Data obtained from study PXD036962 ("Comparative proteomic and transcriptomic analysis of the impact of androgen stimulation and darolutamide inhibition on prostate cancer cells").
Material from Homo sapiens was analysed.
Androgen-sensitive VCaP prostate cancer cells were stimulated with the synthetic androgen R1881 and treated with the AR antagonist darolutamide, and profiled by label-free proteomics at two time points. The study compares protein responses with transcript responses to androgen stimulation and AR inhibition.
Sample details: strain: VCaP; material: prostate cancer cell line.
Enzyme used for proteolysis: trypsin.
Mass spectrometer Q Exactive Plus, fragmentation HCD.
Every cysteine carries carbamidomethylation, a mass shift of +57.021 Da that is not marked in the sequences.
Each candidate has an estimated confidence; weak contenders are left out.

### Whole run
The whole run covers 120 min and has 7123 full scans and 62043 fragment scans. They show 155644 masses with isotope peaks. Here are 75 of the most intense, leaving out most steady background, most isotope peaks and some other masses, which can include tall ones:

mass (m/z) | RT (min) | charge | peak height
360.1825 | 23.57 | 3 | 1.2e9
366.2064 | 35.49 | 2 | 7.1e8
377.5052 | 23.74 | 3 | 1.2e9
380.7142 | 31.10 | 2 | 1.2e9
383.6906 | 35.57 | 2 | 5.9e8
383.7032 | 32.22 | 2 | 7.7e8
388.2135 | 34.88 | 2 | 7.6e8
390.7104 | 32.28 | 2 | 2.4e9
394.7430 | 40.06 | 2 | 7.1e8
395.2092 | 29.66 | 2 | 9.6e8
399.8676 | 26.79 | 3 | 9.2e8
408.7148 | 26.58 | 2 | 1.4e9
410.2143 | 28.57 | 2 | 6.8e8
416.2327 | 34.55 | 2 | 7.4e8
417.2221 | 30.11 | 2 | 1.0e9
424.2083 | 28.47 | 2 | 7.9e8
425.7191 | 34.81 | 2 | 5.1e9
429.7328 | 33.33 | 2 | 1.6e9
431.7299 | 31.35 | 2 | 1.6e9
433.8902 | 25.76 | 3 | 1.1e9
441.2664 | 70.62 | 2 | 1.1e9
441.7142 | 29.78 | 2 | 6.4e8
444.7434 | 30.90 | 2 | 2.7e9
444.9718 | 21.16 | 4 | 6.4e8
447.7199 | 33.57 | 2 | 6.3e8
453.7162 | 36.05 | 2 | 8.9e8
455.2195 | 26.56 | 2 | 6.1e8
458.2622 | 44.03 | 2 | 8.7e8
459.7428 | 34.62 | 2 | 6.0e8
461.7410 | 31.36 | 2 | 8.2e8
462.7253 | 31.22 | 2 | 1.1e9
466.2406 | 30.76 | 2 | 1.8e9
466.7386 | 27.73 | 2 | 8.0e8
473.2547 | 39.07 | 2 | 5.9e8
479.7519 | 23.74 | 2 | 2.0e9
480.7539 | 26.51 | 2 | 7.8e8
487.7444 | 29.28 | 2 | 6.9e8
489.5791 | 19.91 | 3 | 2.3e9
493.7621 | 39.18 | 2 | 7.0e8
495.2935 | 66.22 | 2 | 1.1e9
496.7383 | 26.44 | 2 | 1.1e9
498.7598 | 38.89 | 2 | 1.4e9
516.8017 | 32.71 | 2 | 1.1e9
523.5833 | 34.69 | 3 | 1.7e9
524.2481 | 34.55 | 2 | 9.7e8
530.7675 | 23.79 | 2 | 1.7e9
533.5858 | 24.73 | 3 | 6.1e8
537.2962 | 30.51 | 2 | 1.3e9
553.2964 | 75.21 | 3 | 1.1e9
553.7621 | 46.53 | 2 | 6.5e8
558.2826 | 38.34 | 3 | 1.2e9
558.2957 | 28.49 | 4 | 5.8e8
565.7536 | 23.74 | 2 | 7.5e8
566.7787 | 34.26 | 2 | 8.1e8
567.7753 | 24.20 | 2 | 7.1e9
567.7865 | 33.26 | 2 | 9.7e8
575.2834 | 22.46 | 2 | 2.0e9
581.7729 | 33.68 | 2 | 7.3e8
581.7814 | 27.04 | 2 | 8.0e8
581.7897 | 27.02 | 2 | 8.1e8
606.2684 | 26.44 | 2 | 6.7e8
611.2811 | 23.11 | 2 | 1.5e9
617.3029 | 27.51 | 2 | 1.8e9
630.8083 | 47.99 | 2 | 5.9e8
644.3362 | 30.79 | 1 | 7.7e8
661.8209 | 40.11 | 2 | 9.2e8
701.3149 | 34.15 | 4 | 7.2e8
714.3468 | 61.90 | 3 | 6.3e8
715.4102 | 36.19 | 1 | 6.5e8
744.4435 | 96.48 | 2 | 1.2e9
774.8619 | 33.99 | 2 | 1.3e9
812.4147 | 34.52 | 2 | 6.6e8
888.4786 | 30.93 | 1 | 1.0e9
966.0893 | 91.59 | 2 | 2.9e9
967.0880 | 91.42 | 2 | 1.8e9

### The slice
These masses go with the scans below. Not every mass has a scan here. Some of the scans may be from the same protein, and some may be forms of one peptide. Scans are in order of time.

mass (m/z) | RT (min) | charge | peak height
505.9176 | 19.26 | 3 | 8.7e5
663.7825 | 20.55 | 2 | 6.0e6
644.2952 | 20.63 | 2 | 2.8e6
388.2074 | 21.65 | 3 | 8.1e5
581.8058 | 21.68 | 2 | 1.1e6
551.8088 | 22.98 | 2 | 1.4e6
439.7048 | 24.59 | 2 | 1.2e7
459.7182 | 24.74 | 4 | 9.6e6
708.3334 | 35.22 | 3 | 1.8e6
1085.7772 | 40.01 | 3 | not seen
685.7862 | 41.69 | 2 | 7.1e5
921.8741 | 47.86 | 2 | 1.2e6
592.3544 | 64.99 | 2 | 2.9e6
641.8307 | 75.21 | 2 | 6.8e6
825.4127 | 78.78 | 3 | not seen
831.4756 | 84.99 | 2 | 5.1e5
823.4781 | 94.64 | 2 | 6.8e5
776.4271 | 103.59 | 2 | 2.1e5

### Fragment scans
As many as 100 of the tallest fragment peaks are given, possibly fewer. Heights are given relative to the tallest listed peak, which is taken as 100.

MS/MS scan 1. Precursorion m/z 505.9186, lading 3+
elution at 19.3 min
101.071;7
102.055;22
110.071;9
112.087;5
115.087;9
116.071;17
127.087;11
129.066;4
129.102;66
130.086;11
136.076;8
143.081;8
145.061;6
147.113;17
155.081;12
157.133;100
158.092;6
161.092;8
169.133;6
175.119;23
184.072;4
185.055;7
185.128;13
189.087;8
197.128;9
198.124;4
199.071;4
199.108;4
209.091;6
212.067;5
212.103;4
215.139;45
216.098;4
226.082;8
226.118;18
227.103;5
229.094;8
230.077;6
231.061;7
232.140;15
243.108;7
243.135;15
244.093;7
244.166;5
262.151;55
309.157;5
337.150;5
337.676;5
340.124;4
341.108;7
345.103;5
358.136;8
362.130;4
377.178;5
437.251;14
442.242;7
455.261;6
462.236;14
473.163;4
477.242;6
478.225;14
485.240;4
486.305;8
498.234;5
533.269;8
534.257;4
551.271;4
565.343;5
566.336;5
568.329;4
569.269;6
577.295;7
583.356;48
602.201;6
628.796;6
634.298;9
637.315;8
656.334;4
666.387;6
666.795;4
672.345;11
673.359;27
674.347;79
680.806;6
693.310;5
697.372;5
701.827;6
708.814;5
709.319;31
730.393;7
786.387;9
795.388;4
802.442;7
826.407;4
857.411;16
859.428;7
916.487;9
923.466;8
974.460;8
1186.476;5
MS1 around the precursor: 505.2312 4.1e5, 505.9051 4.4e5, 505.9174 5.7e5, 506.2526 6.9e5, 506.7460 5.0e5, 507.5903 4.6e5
Rank 1: LENNENKPVTN(deam)SR (99%)
Protein: YTH domain-containing family protein 2 (YTHDF2, Q9Y5A9)
Peak annotations: 674.35 y6, 262.15 y2, 215.14 a2, 175.12 y1, 102.06 imm(E), 243.14 b2, 478.23 y4, 916.49 y8, 637.32 y11^2+, 358.14 ENN internal, 577.30 y5, 802.44 y7, 628.80 y11-NH3^2+, 701.83 y12^2+, 158.09 y1-NH3, 377.18 y3, 112.09 imm(R-NH3), 337.68 y6^2+, 340.12 ENN-H2O internal, 656.33 y6-H2O

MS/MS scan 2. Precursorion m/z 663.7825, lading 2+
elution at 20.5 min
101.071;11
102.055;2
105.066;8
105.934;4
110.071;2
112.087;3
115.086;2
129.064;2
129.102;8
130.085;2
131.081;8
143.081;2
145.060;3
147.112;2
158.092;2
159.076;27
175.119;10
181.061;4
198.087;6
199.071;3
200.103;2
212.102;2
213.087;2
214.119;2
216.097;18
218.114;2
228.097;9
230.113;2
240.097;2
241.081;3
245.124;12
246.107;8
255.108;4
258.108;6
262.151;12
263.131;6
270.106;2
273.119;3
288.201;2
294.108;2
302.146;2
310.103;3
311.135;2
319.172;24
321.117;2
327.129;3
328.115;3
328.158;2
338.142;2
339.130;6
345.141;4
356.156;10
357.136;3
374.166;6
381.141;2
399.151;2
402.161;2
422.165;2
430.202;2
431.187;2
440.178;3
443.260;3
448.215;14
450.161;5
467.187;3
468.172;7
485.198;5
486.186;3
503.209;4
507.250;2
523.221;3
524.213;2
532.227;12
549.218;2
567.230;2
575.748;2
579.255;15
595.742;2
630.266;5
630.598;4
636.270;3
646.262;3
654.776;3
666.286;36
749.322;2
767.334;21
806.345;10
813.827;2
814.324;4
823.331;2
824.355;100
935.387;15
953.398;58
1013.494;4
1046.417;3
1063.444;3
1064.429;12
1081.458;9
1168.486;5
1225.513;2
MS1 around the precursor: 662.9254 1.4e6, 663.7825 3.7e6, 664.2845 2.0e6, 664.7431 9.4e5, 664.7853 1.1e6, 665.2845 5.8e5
Rank 1: TGSQEGTSMEGSR (99%)
Protein: Protein HID1 (HID1, Q8IV36)
Peak annotations: 824.36 y8, 953.40 y9, 666.29 y6, 159.08 b2, 319.17 y3, 767.33 y7, 216.10 SQ internal, 935.39 y9-H2O, 579.26 y5, 448.22 y4, 532.23 y10-H2O^2+, 245.12 y2-NH3, 1064.43 y10-NH3, 262.15 y2, 101.07 imm(Q), 356.16 b4-H2O, 806.35 y8-H2O, 175.12 y1, 1081.46 y10, 228.10 b3-H2O, 246.11 b3, 131.08 a2, 258.11 QE internal, 198.09 SQ-H2O internal, 374.17 b4, 1168.49 y11, 485.20 b5-H2O, 503.21 b5, 345.14 SQE internal, 255.11 GSQ-H2O internal, 486.19 b5-NH3, 357.14 b4-NH3, 273.12 GSQ internal, 327.13 SQE-H2O internal, 1063.44 y10-H2O, 112.09 imm(R-NH3), 654.78 prec-H2O^2+, 145.06 GS internal, 230.11 QE-CO internal, 158.09 y1-NH3, 240.10 QE-H2O internal, 218.11 a3, 749.32 y7-H2O, 402.16 GSQE internal, 1225.51 y12, 302.15 y3-NH3, 102.06 imm(E), 575.75 y11-H2O^2+, 431.19 y4-NH3, 430.20 y4-H2O

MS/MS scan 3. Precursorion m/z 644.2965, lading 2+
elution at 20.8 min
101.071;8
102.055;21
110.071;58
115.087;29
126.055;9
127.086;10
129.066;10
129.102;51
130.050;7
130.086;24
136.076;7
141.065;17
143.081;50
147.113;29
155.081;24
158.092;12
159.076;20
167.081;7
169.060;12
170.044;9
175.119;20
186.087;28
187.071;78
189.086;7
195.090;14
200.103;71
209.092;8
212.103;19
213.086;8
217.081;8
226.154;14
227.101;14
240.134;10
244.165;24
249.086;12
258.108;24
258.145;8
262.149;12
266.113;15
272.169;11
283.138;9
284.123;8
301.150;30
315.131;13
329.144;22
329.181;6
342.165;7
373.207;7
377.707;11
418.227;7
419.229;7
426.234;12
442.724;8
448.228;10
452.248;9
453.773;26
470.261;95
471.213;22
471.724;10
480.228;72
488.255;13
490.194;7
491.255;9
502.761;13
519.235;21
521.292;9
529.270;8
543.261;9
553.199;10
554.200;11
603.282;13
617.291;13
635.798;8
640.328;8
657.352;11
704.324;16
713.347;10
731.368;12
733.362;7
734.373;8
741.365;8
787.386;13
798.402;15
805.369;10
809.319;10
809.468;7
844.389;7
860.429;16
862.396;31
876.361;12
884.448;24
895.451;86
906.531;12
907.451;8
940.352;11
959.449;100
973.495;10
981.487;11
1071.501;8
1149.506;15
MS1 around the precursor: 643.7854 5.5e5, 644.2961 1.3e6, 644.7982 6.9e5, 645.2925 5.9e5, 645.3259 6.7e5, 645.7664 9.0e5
Rank 1: AAGEPGTSM(ox)PPEK (99%)
Protein: E3 ubiquitin-protein ligase BRE1A (RNF20, Q5VTR2)
Peak annotations: 959.45 y9, 470.26 y4, 895.45 y9-CH4SO, 480.23 y9^2+, 200.10 b3, 129.10 y1-H2O, 143.08 b2, 862.40 y8, 301.15 a4, 147.11 y1, 115.09 a2, 258.11 AGE internal, 130.09 y1-NH3, 329.14 b4, 102.06 imm(E), 704.32 y6, 798.40 y8-CH4SO, 266.11 GEP-H2O internal, 617.29 y5, 805.37 y7, 448.23 y9-CH4SO^2+, 452.25 y4-H2O, 284.12 GEP internal, 640.33 y6-CH4SO, 258.15 y2-H2O, 373.21 y3, 844.39 y8-H2O, 490.19 PGTSM(ox) internal

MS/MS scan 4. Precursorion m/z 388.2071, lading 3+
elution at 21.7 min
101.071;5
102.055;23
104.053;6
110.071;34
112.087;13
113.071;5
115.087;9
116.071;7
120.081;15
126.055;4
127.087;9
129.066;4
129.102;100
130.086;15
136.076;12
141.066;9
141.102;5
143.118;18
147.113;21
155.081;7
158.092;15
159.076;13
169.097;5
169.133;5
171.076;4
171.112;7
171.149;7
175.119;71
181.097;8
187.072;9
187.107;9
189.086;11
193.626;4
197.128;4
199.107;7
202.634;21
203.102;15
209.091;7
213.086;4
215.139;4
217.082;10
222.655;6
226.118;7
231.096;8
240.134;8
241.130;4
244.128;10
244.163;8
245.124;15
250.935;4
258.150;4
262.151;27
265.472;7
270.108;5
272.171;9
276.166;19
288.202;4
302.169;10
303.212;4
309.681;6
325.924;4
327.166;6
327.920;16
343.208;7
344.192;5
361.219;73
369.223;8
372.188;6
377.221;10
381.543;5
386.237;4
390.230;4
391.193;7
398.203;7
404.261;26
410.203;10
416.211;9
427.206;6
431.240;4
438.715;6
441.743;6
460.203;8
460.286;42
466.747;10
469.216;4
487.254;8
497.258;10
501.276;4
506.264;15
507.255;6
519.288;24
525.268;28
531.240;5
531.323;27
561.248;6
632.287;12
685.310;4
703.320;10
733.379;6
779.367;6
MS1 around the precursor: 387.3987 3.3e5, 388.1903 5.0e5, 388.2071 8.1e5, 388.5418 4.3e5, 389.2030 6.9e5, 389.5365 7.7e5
Rank 1: SEKDTAAVVSR (99%)
Protein: Rab11 family-interacting protein 1 (RAB11FIP1, Q6WKZ4)
Peak annotations: 361.22 y3, 175.12 y1, 460.29 y4, 531.32 y5, 262.15 y2, 102.06 imm(E), 158.09 y1-NH3, 245.12 y2-NH3, 112.09 imm(R-NH3), 632.29 b6, 189.09 a2, 703.32 b7, 217.08 b2, 244.13 TAA internal, 416.21 KDTA internal, 460.20 b4, 343.21 y3-H2O, 226.12 TAA-H2O internal, 561.25 b5, 327.17 b3-H2O, 344.19 y3-NH3, 685.31 b7-H2O

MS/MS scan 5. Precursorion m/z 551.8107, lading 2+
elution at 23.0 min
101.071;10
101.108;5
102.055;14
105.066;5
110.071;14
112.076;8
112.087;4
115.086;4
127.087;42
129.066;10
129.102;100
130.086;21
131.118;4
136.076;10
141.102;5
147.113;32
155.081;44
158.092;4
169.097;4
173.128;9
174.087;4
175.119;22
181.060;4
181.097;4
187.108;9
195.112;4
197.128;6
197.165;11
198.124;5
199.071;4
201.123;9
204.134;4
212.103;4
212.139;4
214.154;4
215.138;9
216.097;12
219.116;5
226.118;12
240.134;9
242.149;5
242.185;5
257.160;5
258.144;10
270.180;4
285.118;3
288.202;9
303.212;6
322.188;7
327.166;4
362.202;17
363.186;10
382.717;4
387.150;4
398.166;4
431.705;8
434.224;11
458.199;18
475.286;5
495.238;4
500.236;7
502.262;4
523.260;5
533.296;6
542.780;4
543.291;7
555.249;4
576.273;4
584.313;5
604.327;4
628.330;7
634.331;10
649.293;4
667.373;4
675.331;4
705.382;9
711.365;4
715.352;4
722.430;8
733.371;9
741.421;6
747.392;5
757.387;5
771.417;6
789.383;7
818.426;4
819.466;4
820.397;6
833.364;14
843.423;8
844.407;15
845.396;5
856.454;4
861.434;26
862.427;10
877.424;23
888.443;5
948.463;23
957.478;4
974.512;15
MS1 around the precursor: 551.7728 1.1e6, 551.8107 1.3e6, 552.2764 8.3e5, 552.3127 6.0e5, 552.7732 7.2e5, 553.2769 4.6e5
Rank 1: KIQEEISQK (99%)
Protein: Palmdelphin (PALMD, Q9NP74)
Peak annotations: 129.10 y1-H2O, 147.11 y1, 861.43 y7, 130.09 y1-NH3, 362.20 y3, 974.51 y8, 844.41 y7-NH3, 102.06 imm(E), 101.07 imm(Q), 258.14 y2-NH3, 733.37 y6, 843.42 y7-H2O, 500.24 IQEE internal, 543.29 prec-NH3^2+, 628.33 b5, 242.19 b2, 101.11 a1, 475.29 y4, 257.16 y2-H2O, 604.33 y5, 387.15 QEE internal, 957.48 y8-NH3
Probably co-isolated: GPAGDATVASEK, 2+, precursor 551.77. Ions: 155.08 b2, 226.12 b3, 363.19 y3, 398.17 b5, 434.22 y4, 877.42 y9, 948.46 y10

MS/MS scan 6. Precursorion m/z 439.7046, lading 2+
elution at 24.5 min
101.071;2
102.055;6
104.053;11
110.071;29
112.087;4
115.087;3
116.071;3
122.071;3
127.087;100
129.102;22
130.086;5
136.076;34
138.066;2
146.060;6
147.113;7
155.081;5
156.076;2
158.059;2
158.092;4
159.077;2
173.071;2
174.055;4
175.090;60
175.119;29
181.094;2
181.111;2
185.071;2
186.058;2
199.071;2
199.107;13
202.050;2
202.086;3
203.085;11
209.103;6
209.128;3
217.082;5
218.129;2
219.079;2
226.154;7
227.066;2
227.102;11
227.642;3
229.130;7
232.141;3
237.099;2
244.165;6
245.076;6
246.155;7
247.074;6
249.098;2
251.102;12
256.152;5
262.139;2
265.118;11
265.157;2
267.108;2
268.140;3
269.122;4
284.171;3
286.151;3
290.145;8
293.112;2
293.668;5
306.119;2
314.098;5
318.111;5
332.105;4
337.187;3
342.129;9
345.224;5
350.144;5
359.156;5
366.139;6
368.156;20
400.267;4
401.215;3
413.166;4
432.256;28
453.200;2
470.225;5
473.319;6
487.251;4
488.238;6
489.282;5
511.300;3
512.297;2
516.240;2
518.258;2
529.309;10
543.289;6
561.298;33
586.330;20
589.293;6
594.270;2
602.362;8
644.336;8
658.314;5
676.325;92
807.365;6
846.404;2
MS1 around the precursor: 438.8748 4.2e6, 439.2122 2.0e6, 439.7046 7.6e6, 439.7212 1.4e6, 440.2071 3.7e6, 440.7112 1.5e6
Rank 1: AMDESVAR (99%)
Protein: Retinol dehydrogenase 14 (RDH14, Q9HBH5)
Peak annotations: 676.33 y6, 175.09 a2, 561.30 y5, 175.12 y1, 432.26 y4, 203.09 b2, 104.05 imm(M), 229.13 y2-NH3, 246.16 y2, 102.06 imm(E), 543.29 y5-H2O, 807.37 y7, 345.22 y3, 658.31 y6-H2O, 318.11 b3, 112.09 imm(R-NH3), 158.09 y1-NH3

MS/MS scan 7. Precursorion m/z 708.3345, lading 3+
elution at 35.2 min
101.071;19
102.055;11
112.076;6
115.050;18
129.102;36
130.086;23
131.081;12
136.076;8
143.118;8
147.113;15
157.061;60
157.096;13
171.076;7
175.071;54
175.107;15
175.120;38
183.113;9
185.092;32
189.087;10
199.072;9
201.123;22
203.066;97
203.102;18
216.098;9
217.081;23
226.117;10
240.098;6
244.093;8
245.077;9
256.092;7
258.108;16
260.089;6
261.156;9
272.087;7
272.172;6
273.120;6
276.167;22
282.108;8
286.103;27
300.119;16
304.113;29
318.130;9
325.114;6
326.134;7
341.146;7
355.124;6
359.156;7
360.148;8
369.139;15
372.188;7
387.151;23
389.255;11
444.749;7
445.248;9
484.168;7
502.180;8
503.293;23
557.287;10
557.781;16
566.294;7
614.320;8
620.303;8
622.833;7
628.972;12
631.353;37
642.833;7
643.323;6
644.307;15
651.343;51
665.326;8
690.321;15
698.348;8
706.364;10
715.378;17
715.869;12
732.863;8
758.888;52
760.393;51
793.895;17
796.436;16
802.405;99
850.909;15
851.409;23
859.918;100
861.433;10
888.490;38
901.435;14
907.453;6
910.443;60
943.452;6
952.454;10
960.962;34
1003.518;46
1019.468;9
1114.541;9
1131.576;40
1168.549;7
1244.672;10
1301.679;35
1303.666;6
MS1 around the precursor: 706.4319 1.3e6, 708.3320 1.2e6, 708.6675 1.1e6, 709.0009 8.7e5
Rank 1: SDTTDSSQGLQDKEQNLTR (99%)
Protein: Zinc finger C3H1 domain-containing protein (ZFC3H1, O60293)
Peak annotations: 859.92 y15^2+, 802.41 y14^2+, 203.07 b2, 910.44 y16^2+, 175.07 a2, 758.89 y13^2+, 651.34 y11^2+, 760.39 y6, 1003.52 y8, 1131.58 y9, 888.49 y7, 175.12 y1, 631.35 y5, 1301.68 y11, 960.96 y17^2+, 185.09 TT-H2O internal, 304.11 b3, 286.10 b3-H2O, 851.41 y15-NH3^2+, 387.15 b4-H2O, 217.08 DT internal, 503.29 y4, 276.17 y2, 101.07 imm(Q), 203.10 TT internal, 793.90 y14-NH3^2+, 715.38 y12^2+, 557.78 y9-NH3^2+, 300.12 DTT-H2O internal, 258.11 EQ internal, 175.11 TT-CO internal, 850.91 y15-H2O^2+, 901.44 y16-H2O^2+, 389.26 y3, 102.06 imm(E), 952.45 y17-NH3^2+, 189.09 DT-CO internal, 557.29 y9-H2O^2+, 706.36 y12-H2O^2+, 1114.54 y9-NH3, 216.10 SQ internal, 318.13 DTT internal, 199.07 DT-H2O internal, 502.18 b5-H2O, 244.09 QD internal, 360.15 SSQG internal, 614.32 y5-NH3, 642.83 y11-NH3^2+, 566.29 y9^2+, 372.19 y6-NH3^2+, 622.83 y10^2+, 444.75 y7^2+, 273.12 SQG internal, 240.10 EQ-H2O internal

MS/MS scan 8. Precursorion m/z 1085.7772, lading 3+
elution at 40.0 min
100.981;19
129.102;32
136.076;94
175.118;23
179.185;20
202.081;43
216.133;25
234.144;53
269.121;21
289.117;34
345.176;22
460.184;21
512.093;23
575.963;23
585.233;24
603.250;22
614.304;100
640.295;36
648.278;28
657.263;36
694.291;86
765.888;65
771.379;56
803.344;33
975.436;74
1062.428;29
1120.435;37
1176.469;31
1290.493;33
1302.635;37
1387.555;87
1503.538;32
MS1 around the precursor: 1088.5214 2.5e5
Rank 1: unidentified

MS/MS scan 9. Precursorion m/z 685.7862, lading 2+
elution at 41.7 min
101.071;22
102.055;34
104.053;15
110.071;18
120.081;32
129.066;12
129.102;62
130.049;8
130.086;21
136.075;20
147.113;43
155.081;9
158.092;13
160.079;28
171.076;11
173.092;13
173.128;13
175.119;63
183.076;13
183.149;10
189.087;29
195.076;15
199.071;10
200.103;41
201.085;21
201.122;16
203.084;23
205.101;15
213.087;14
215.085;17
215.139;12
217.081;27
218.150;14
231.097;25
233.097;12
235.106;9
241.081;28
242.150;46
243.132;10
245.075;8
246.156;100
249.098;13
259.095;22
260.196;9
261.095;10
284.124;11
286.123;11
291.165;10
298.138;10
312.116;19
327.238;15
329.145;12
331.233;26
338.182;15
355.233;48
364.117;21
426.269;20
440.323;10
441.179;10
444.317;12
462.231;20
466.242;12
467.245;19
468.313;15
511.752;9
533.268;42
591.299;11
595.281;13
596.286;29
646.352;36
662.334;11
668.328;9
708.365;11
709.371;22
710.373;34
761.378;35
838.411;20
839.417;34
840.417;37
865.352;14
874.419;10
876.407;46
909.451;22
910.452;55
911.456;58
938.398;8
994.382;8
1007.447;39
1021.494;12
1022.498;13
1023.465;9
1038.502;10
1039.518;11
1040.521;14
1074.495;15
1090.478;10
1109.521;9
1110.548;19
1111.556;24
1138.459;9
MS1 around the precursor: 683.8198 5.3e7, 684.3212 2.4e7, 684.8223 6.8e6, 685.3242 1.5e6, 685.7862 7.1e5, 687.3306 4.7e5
Rank 1: SEM(ox)MDDLATDAR (99%)
Protein: FAD-linked sulfhydryl oxidase ALR (GFER, P55789)
Peak annotations: 246.16 y2, 175.12 y1, 876.41 y8, 533.27 y5, 1007.45 y9, 646.35 y6, 761.38 y7, 102.06 imm(E), 189.09 a2, 217.08 b2, 364.12 b3, 462.23 y4, 104.05 imm(M), 158.09 y1-NH3, 199.07 b2-H2O, 1090.48 y10-CH4SO

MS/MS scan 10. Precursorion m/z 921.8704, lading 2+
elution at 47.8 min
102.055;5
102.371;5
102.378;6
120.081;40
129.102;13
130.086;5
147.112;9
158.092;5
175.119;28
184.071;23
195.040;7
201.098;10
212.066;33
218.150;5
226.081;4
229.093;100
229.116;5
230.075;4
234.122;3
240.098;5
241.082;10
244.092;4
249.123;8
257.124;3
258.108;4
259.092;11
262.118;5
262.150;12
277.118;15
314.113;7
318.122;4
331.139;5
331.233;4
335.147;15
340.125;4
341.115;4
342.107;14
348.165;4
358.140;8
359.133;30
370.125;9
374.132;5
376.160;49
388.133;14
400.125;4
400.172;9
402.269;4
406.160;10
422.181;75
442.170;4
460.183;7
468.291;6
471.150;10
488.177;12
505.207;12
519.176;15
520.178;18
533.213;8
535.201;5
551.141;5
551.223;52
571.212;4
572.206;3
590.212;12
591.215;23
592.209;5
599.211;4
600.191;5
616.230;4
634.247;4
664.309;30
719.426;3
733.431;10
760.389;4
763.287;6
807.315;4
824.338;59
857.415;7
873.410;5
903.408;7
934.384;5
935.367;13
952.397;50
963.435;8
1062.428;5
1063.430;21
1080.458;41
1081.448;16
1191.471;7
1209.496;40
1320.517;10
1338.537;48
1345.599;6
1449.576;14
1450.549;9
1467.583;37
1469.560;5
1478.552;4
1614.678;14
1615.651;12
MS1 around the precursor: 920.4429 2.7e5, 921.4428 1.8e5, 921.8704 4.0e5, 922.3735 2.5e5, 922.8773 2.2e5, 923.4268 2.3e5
Rank 1: NNFEEEQQCLESCR (99%)
Protein: Kunitz-type protease inhibitor 1 (SPINT1, O43278)
Peak annotations: 229.09 b2, 422.18 y3, 824.34 y6, 551.22 y4, 952.40 y7, 376.16 b3, 1338.54 y10, 1080.46 y8, 1209.50 y9, 120.08 imm(F), 1467.58 y11, 212.07 b2-NH3, 359.13 b3-NH3, 664.31 y5, 175.12 y1, 1063.43 y8-NH3, 335.15 y2, 277.12 FE internal, 388.13 EEE internal, 1449.58 y11-H2O, 935.37 y7-NH3, 505.21 b4, 488.18 b4-NH3, 259.09 EE internal, 201.10 a2, 1320.52 y10-H2O, 406.16 FEE internal, 241.08 EE-H2O internal, 370.13 EEE-H2O internal, 1450.55 y11-NH3, 249.12 FE-CO internal, 533.21 y4-H2O, 763.29 b6, 240.10 EQ-H2O internal, 262.12 NF internal, 535.20 FEEE internal, 102.06 imm(E), 934.38 y7-H2O, 158.09 y1-NH3, 807.32 y6-NH3, 634.25 b5, 616.23 b5-H2O, 318.12 y2-NH3, 258.11 EQ internal, 348.17 a3, 257.12 QQ internal, 234.12 NF-CO internal

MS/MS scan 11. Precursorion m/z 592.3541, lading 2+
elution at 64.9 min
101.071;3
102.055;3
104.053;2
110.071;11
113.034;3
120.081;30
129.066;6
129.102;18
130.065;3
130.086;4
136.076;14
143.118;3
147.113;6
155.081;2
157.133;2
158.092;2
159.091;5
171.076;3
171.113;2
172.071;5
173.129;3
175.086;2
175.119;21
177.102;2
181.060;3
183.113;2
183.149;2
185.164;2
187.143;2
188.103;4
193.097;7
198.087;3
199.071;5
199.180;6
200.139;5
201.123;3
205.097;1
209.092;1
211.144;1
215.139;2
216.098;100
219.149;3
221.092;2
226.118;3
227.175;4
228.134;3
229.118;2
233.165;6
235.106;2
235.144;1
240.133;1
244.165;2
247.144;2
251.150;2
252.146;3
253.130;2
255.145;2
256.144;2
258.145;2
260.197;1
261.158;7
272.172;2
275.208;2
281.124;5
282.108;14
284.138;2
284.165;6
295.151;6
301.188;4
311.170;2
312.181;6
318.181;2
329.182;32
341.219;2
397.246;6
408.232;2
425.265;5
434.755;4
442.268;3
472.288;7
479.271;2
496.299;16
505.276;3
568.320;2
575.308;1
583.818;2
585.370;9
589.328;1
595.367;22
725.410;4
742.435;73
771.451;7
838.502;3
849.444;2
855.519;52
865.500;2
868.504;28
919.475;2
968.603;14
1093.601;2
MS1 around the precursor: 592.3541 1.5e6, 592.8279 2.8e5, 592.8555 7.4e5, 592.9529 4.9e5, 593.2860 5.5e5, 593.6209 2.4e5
Rank 1: TNIIFVAIHR (99%)
Protein: Metalloreductase STEAP2 (STEAP2, Q8NFT2)
Peak annotations: 216.10 b2, 742.44 y6, 855.52 y7, 329.18 b3, 120.08 imm(F), 595.37 y5, 175.12 y1, 496.30 y4, 968.60 y8, 110.07 imm(H), 261.16 IF internal, 312.18 y2, 199.18 II-CO internal, 295.15 y2-NH3, 233.17 IF-CO internal, 200.14 NI-CO internal, 199.07 b2-NH3, 425.27 y3, 188.10 a2, 725.41 y6-NH3, 301.19 a3, 227.18 II internal, 228.13 NI internal, 143.12 VA-CO internal, 198.09 b2-H2O, 442.27 b4, 219.15 FV-CO internal, 311.17 b3-H2O, 171.11 VA internal, 158.09 y1-NH3, 479.27 y4-NH3, 408.23 y3-NH3, 318.18 FVA internal, 341.22 NII internal, 247.14 FV internal, 251.15 IH internal

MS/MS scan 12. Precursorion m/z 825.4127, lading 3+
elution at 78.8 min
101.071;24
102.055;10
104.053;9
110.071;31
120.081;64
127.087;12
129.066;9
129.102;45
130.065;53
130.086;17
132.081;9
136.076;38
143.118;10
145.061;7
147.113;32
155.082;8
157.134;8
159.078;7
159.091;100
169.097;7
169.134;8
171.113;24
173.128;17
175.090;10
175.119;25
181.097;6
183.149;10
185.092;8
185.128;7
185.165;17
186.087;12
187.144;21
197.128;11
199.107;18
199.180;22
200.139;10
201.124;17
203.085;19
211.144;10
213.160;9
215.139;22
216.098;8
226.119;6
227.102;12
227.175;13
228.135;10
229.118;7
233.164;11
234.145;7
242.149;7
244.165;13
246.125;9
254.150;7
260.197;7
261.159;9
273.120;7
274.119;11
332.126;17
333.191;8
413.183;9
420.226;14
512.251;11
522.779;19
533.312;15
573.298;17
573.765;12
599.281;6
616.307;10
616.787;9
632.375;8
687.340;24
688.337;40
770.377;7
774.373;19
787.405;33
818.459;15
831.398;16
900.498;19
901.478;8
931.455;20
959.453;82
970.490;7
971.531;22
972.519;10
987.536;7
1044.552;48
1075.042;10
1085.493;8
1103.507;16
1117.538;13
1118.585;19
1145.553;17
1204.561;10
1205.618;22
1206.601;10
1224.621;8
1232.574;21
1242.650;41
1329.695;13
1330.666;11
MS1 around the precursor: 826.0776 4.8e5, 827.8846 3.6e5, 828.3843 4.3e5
Rank 1: RPSTSSASGQWSPTPEWVLSWK (99%)
Protein: Protein HID1 (HID1, Q8IV36)
Peak annotations: 159.09 imm(W), 959.45 b10, 1044.55 y8, 129.10 y1-H2O, 1242.65 y10, 147.11 y1, 687.34 b7, 101.07 imm(Q), 1232.57 b12, 931.46 a10, 522.78 y8^2+, 774.37 b8, 1145.55 b11, 130.09 y1-NH3, 573.30 y9^2+, 831.40 b9, 533.31 y4, 818.46 y6, 420.23 y3, 1329.70 y11, 1117.54 a11, 512.25 b5-NH3, 616.31 b6, 102.06 imm(E), 413.18 PEW internal, 616.79 b12^2+, 632.38 y5, 216.10 ASG internal, 1224.62 y10-H2O, 333.19 y2, 273.12 SGQ internal, 599.28 b6-NH3

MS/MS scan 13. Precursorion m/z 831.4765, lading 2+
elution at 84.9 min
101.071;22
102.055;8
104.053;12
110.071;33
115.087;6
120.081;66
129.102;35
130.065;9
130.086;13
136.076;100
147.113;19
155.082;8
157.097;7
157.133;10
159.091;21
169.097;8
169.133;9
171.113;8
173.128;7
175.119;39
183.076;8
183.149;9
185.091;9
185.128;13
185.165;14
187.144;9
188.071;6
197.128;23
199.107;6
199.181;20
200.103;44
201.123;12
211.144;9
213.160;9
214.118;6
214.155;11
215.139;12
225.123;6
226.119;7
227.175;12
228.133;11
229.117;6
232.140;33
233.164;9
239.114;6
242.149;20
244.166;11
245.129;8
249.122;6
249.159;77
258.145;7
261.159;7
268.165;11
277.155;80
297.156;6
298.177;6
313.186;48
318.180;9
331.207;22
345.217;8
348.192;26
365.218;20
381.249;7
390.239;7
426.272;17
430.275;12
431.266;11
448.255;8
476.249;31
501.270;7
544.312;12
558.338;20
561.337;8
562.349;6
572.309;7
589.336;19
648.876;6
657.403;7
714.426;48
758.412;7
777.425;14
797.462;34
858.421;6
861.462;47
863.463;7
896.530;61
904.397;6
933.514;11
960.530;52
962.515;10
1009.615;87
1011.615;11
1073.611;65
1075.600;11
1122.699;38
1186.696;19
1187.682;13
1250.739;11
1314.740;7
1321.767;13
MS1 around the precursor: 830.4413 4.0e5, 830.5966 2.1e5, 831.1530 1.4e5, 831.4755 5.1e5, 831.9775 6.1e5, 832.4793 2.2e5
Rank 1: YLAQIIVM(ox)GVQVVGR (99%)
Protein: Mitochondrial import inner membrane translocase subunit TIM16 (PAM16, Q9Y3D7) (or a close relative)
Peak annotations: 136.08 imm(Y), 1009.62 y10-CH4SO, 277.16 b2, 249.16 a2, 1073.61 y10, 896.53 y9-CH4SO, 960.53 y9, 714.43 y7, 313.19 LAQ internal, 861.46 y8, 175.12 y1, 1122.70 y11-CH4SO, 797.46 y8-CH4SO, 232.14 y2, 476.25 b4, 348.19 b3, 331.21 y3, 101.07 imm(Q), 558.34 y5, 1186.70 y11, 589.34 b5, 426.27 LAQI internal, 104.05 imm(M), 430.28 y4, 448.26 a4, 561.34 a5, 1314.74 y12, 572.31 b5-NH3, 657.40 y6

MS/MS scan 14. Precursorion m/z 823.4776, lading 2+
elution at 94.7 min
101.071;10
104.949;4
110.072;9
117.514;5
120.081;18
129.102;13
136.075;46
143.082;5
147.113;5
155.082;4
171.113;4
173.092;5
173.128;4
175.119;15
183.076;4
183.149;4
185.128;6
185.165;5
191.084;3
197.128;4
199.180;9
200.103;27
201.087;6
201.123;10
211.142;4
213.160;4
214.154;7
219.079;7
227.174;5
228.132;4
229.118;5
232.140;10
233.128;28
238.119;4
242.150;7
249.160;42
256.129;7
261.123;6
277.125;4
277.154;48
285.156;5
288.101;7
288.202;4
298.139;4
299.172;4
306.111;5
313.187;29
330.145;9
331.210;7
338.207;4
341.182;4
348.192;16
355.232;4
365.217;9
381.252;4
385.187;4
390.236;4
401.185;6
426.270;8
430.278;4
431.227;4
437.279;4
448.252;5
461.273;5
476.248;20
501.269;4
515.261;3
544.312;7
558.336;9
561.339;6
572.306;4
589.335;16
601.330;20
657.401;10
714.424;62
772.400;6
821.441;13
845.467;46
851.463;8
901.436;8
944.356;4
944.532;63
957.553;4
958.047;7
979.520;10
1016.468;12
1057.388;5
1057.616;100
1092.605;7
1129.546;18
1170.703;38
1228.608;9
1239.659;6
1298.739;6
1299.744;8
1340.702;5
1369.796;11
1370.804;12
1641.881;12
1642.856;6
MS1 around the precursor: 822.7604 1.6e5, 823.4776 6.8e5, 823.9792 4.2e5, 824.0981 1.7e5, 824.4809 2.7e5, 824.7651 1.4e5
Against scan 13, this peptide measures about 16.00 Da lighter. The peaks in common include that scan's b5, y1, y2, y3, y4, y5, y6 and y7. Moved by the same mass: that scan's y8 to 845.47, y9 to 944.53, y10 to 1057.62, y11 to 1170.70.
Rank 1: YLAQIIVMGVQVVGR (99%)
Protein: Mitochondrial import inner membrane translocase subunit TIM16 (PAM16, Q9Y3D7) (or a close relative)
Peak annotations: 1057.62 y10, 944.53 y9, 714.42 y7, 277.15 b2, 845.47 y8, 136.08 imm(Y), 249.16 a2, 1170.70 y11, 313.19 LAQ internal, 200.10 AQ internal, 476.25 b4, 589.34 b5, 348.19 b3, 175.12 y1, 1370.80 y13 isotope, 1369.80 y13, 657.40 y6, 232.14 y2, 101.07 imm(Q), 558.34 y5, 199.18 II-CO internal, 426.27 LAQI internal, 242.15 QI internal, 331.21 y3, 214.15 QI-CO internal, 561.34 a5, 185.13 LA internal, 227.17 II internal, 185.17 IV-CO internal, 448.25 a4, 285.16 GVQ internal, 228.13 VQ internal, 213.16 IV internal, 430.28 y4, 572.31 b5-NH3, 355.23 QII internal

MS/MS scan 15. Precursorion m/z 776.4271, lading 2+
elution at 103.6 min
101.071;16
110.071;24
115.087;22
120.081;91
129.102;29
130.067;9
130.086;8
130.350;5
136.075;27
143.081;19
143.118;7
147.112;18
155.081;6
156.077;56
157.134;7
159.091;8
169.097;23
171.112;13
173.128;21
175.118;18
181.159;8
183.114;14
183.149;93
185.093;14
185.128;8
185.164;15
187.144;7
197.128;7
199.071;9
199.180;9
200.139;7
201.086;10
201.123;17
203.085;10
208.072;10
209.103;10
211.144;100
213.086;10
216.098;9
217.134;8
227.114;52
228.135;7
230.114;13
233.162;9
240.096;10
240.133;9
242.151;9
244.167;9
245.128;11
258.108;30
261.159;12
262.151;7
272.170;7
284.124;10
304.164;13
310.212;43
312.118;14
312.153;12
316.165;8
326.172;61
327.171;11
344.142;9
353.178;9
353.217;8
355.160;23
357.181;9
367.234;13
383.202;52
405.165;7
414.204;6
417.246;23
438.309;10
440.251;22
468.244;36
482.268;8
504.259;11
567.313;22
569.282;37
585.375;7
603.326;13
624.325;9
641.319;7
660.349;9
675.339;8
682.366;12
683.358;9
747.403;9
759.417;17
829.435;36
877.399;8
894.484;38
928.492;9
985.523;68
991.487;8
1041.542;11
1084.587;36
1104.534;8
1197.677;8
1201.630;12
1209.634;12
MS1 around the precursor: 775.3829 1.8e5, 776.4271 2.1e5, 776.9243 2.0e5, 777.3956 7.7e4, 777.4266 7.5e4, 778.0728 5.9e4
Rank 1: AADPLVGVFLWGVAH (90%)
Protein: Phosphatidylinositol 5-phosphate 4-kinase type-2 gamma (PIP4K2C, Q8TBX8)
Peak annotations: 120.08 imm(F), 985.52 y9, 326.17 DPL internal, 156.08 y1, 227.11 y2, 383.20 y4, 310.21 PLV internal, 569.28 y5, 468.24 b5, 829.44 y7, 1084.59 y10, 258.11 b3, 110.07 imm(H), 355.16 b4, 417.25 GVFL internal, 115.09 a2, 440.25 a5, 567.31 b6, 143.08 b2, 230.11 a3, 367.23 PLVG internal, 304.16 GVF internal, 682.37 y6, 504.26 FLWG internal, 284.12 ADP internal, 240.10 b3-H2O, 209.10 y2-H2O, 1197.68 y11, 159.09 imm(W), 228.14 GVA internal

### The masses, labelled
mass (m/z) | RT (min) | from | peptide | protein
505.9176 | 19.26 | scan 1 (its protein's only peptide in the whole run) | LENNENKPVTN(deam)SR | YTHDF2 (rests on one peptide)
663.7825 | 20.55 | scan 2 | TGSQEGTSMEGSR | HID1
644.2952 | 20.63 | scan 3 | AAGEPGTSM(ox)PPEK | RNF20
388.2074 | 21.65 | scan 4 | SEKDTAAVVSR | RAB11FIP1
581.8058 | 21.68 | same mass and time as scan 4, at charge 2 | SEKDTAAVVSR | RAB11FIP1
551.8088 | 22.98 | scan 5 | KIQEEISQK | PALMD
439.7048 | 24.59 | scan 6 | AMDESVAR | RDH14
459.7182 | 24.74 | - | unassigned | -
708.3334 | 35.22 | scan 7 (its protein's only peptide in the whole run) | SDTTDSSQGLQDKEQNLTR | ZFC3H1 (rests on one peptide)
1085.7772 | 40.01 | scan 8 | unassigned | -
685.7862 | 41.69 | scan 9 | SEM(ox)MDDLATDAR | GFER
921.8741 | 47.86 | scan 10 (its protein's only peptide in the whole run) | NNFEEEQQCLESCR | SPINT1 (rests on one peptide)
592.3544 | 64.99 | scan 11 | TNIIFVAIHR | STEAP2
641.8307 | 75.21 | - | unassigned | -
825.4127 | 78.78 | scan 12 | RPSTSSASGQWSPTPEWVLSWK | HID1
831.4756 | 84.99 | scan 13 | YLAQIIVM(ox)GVQVVGR | PAM16 (or a close relative)
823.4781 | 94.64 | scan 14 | YLAQIIVMGVQVVGR | PAM16 (or a close relative)
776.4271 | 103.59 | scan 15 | AADPLVGVFLWGVAH | PIP4K2C

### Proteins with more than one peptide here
- Scans 2 and 12: 2 peptides of Protein HID1 (HID1, Q8IV36). These scans cover residues 591-603 and 668-689 of its 788 residues.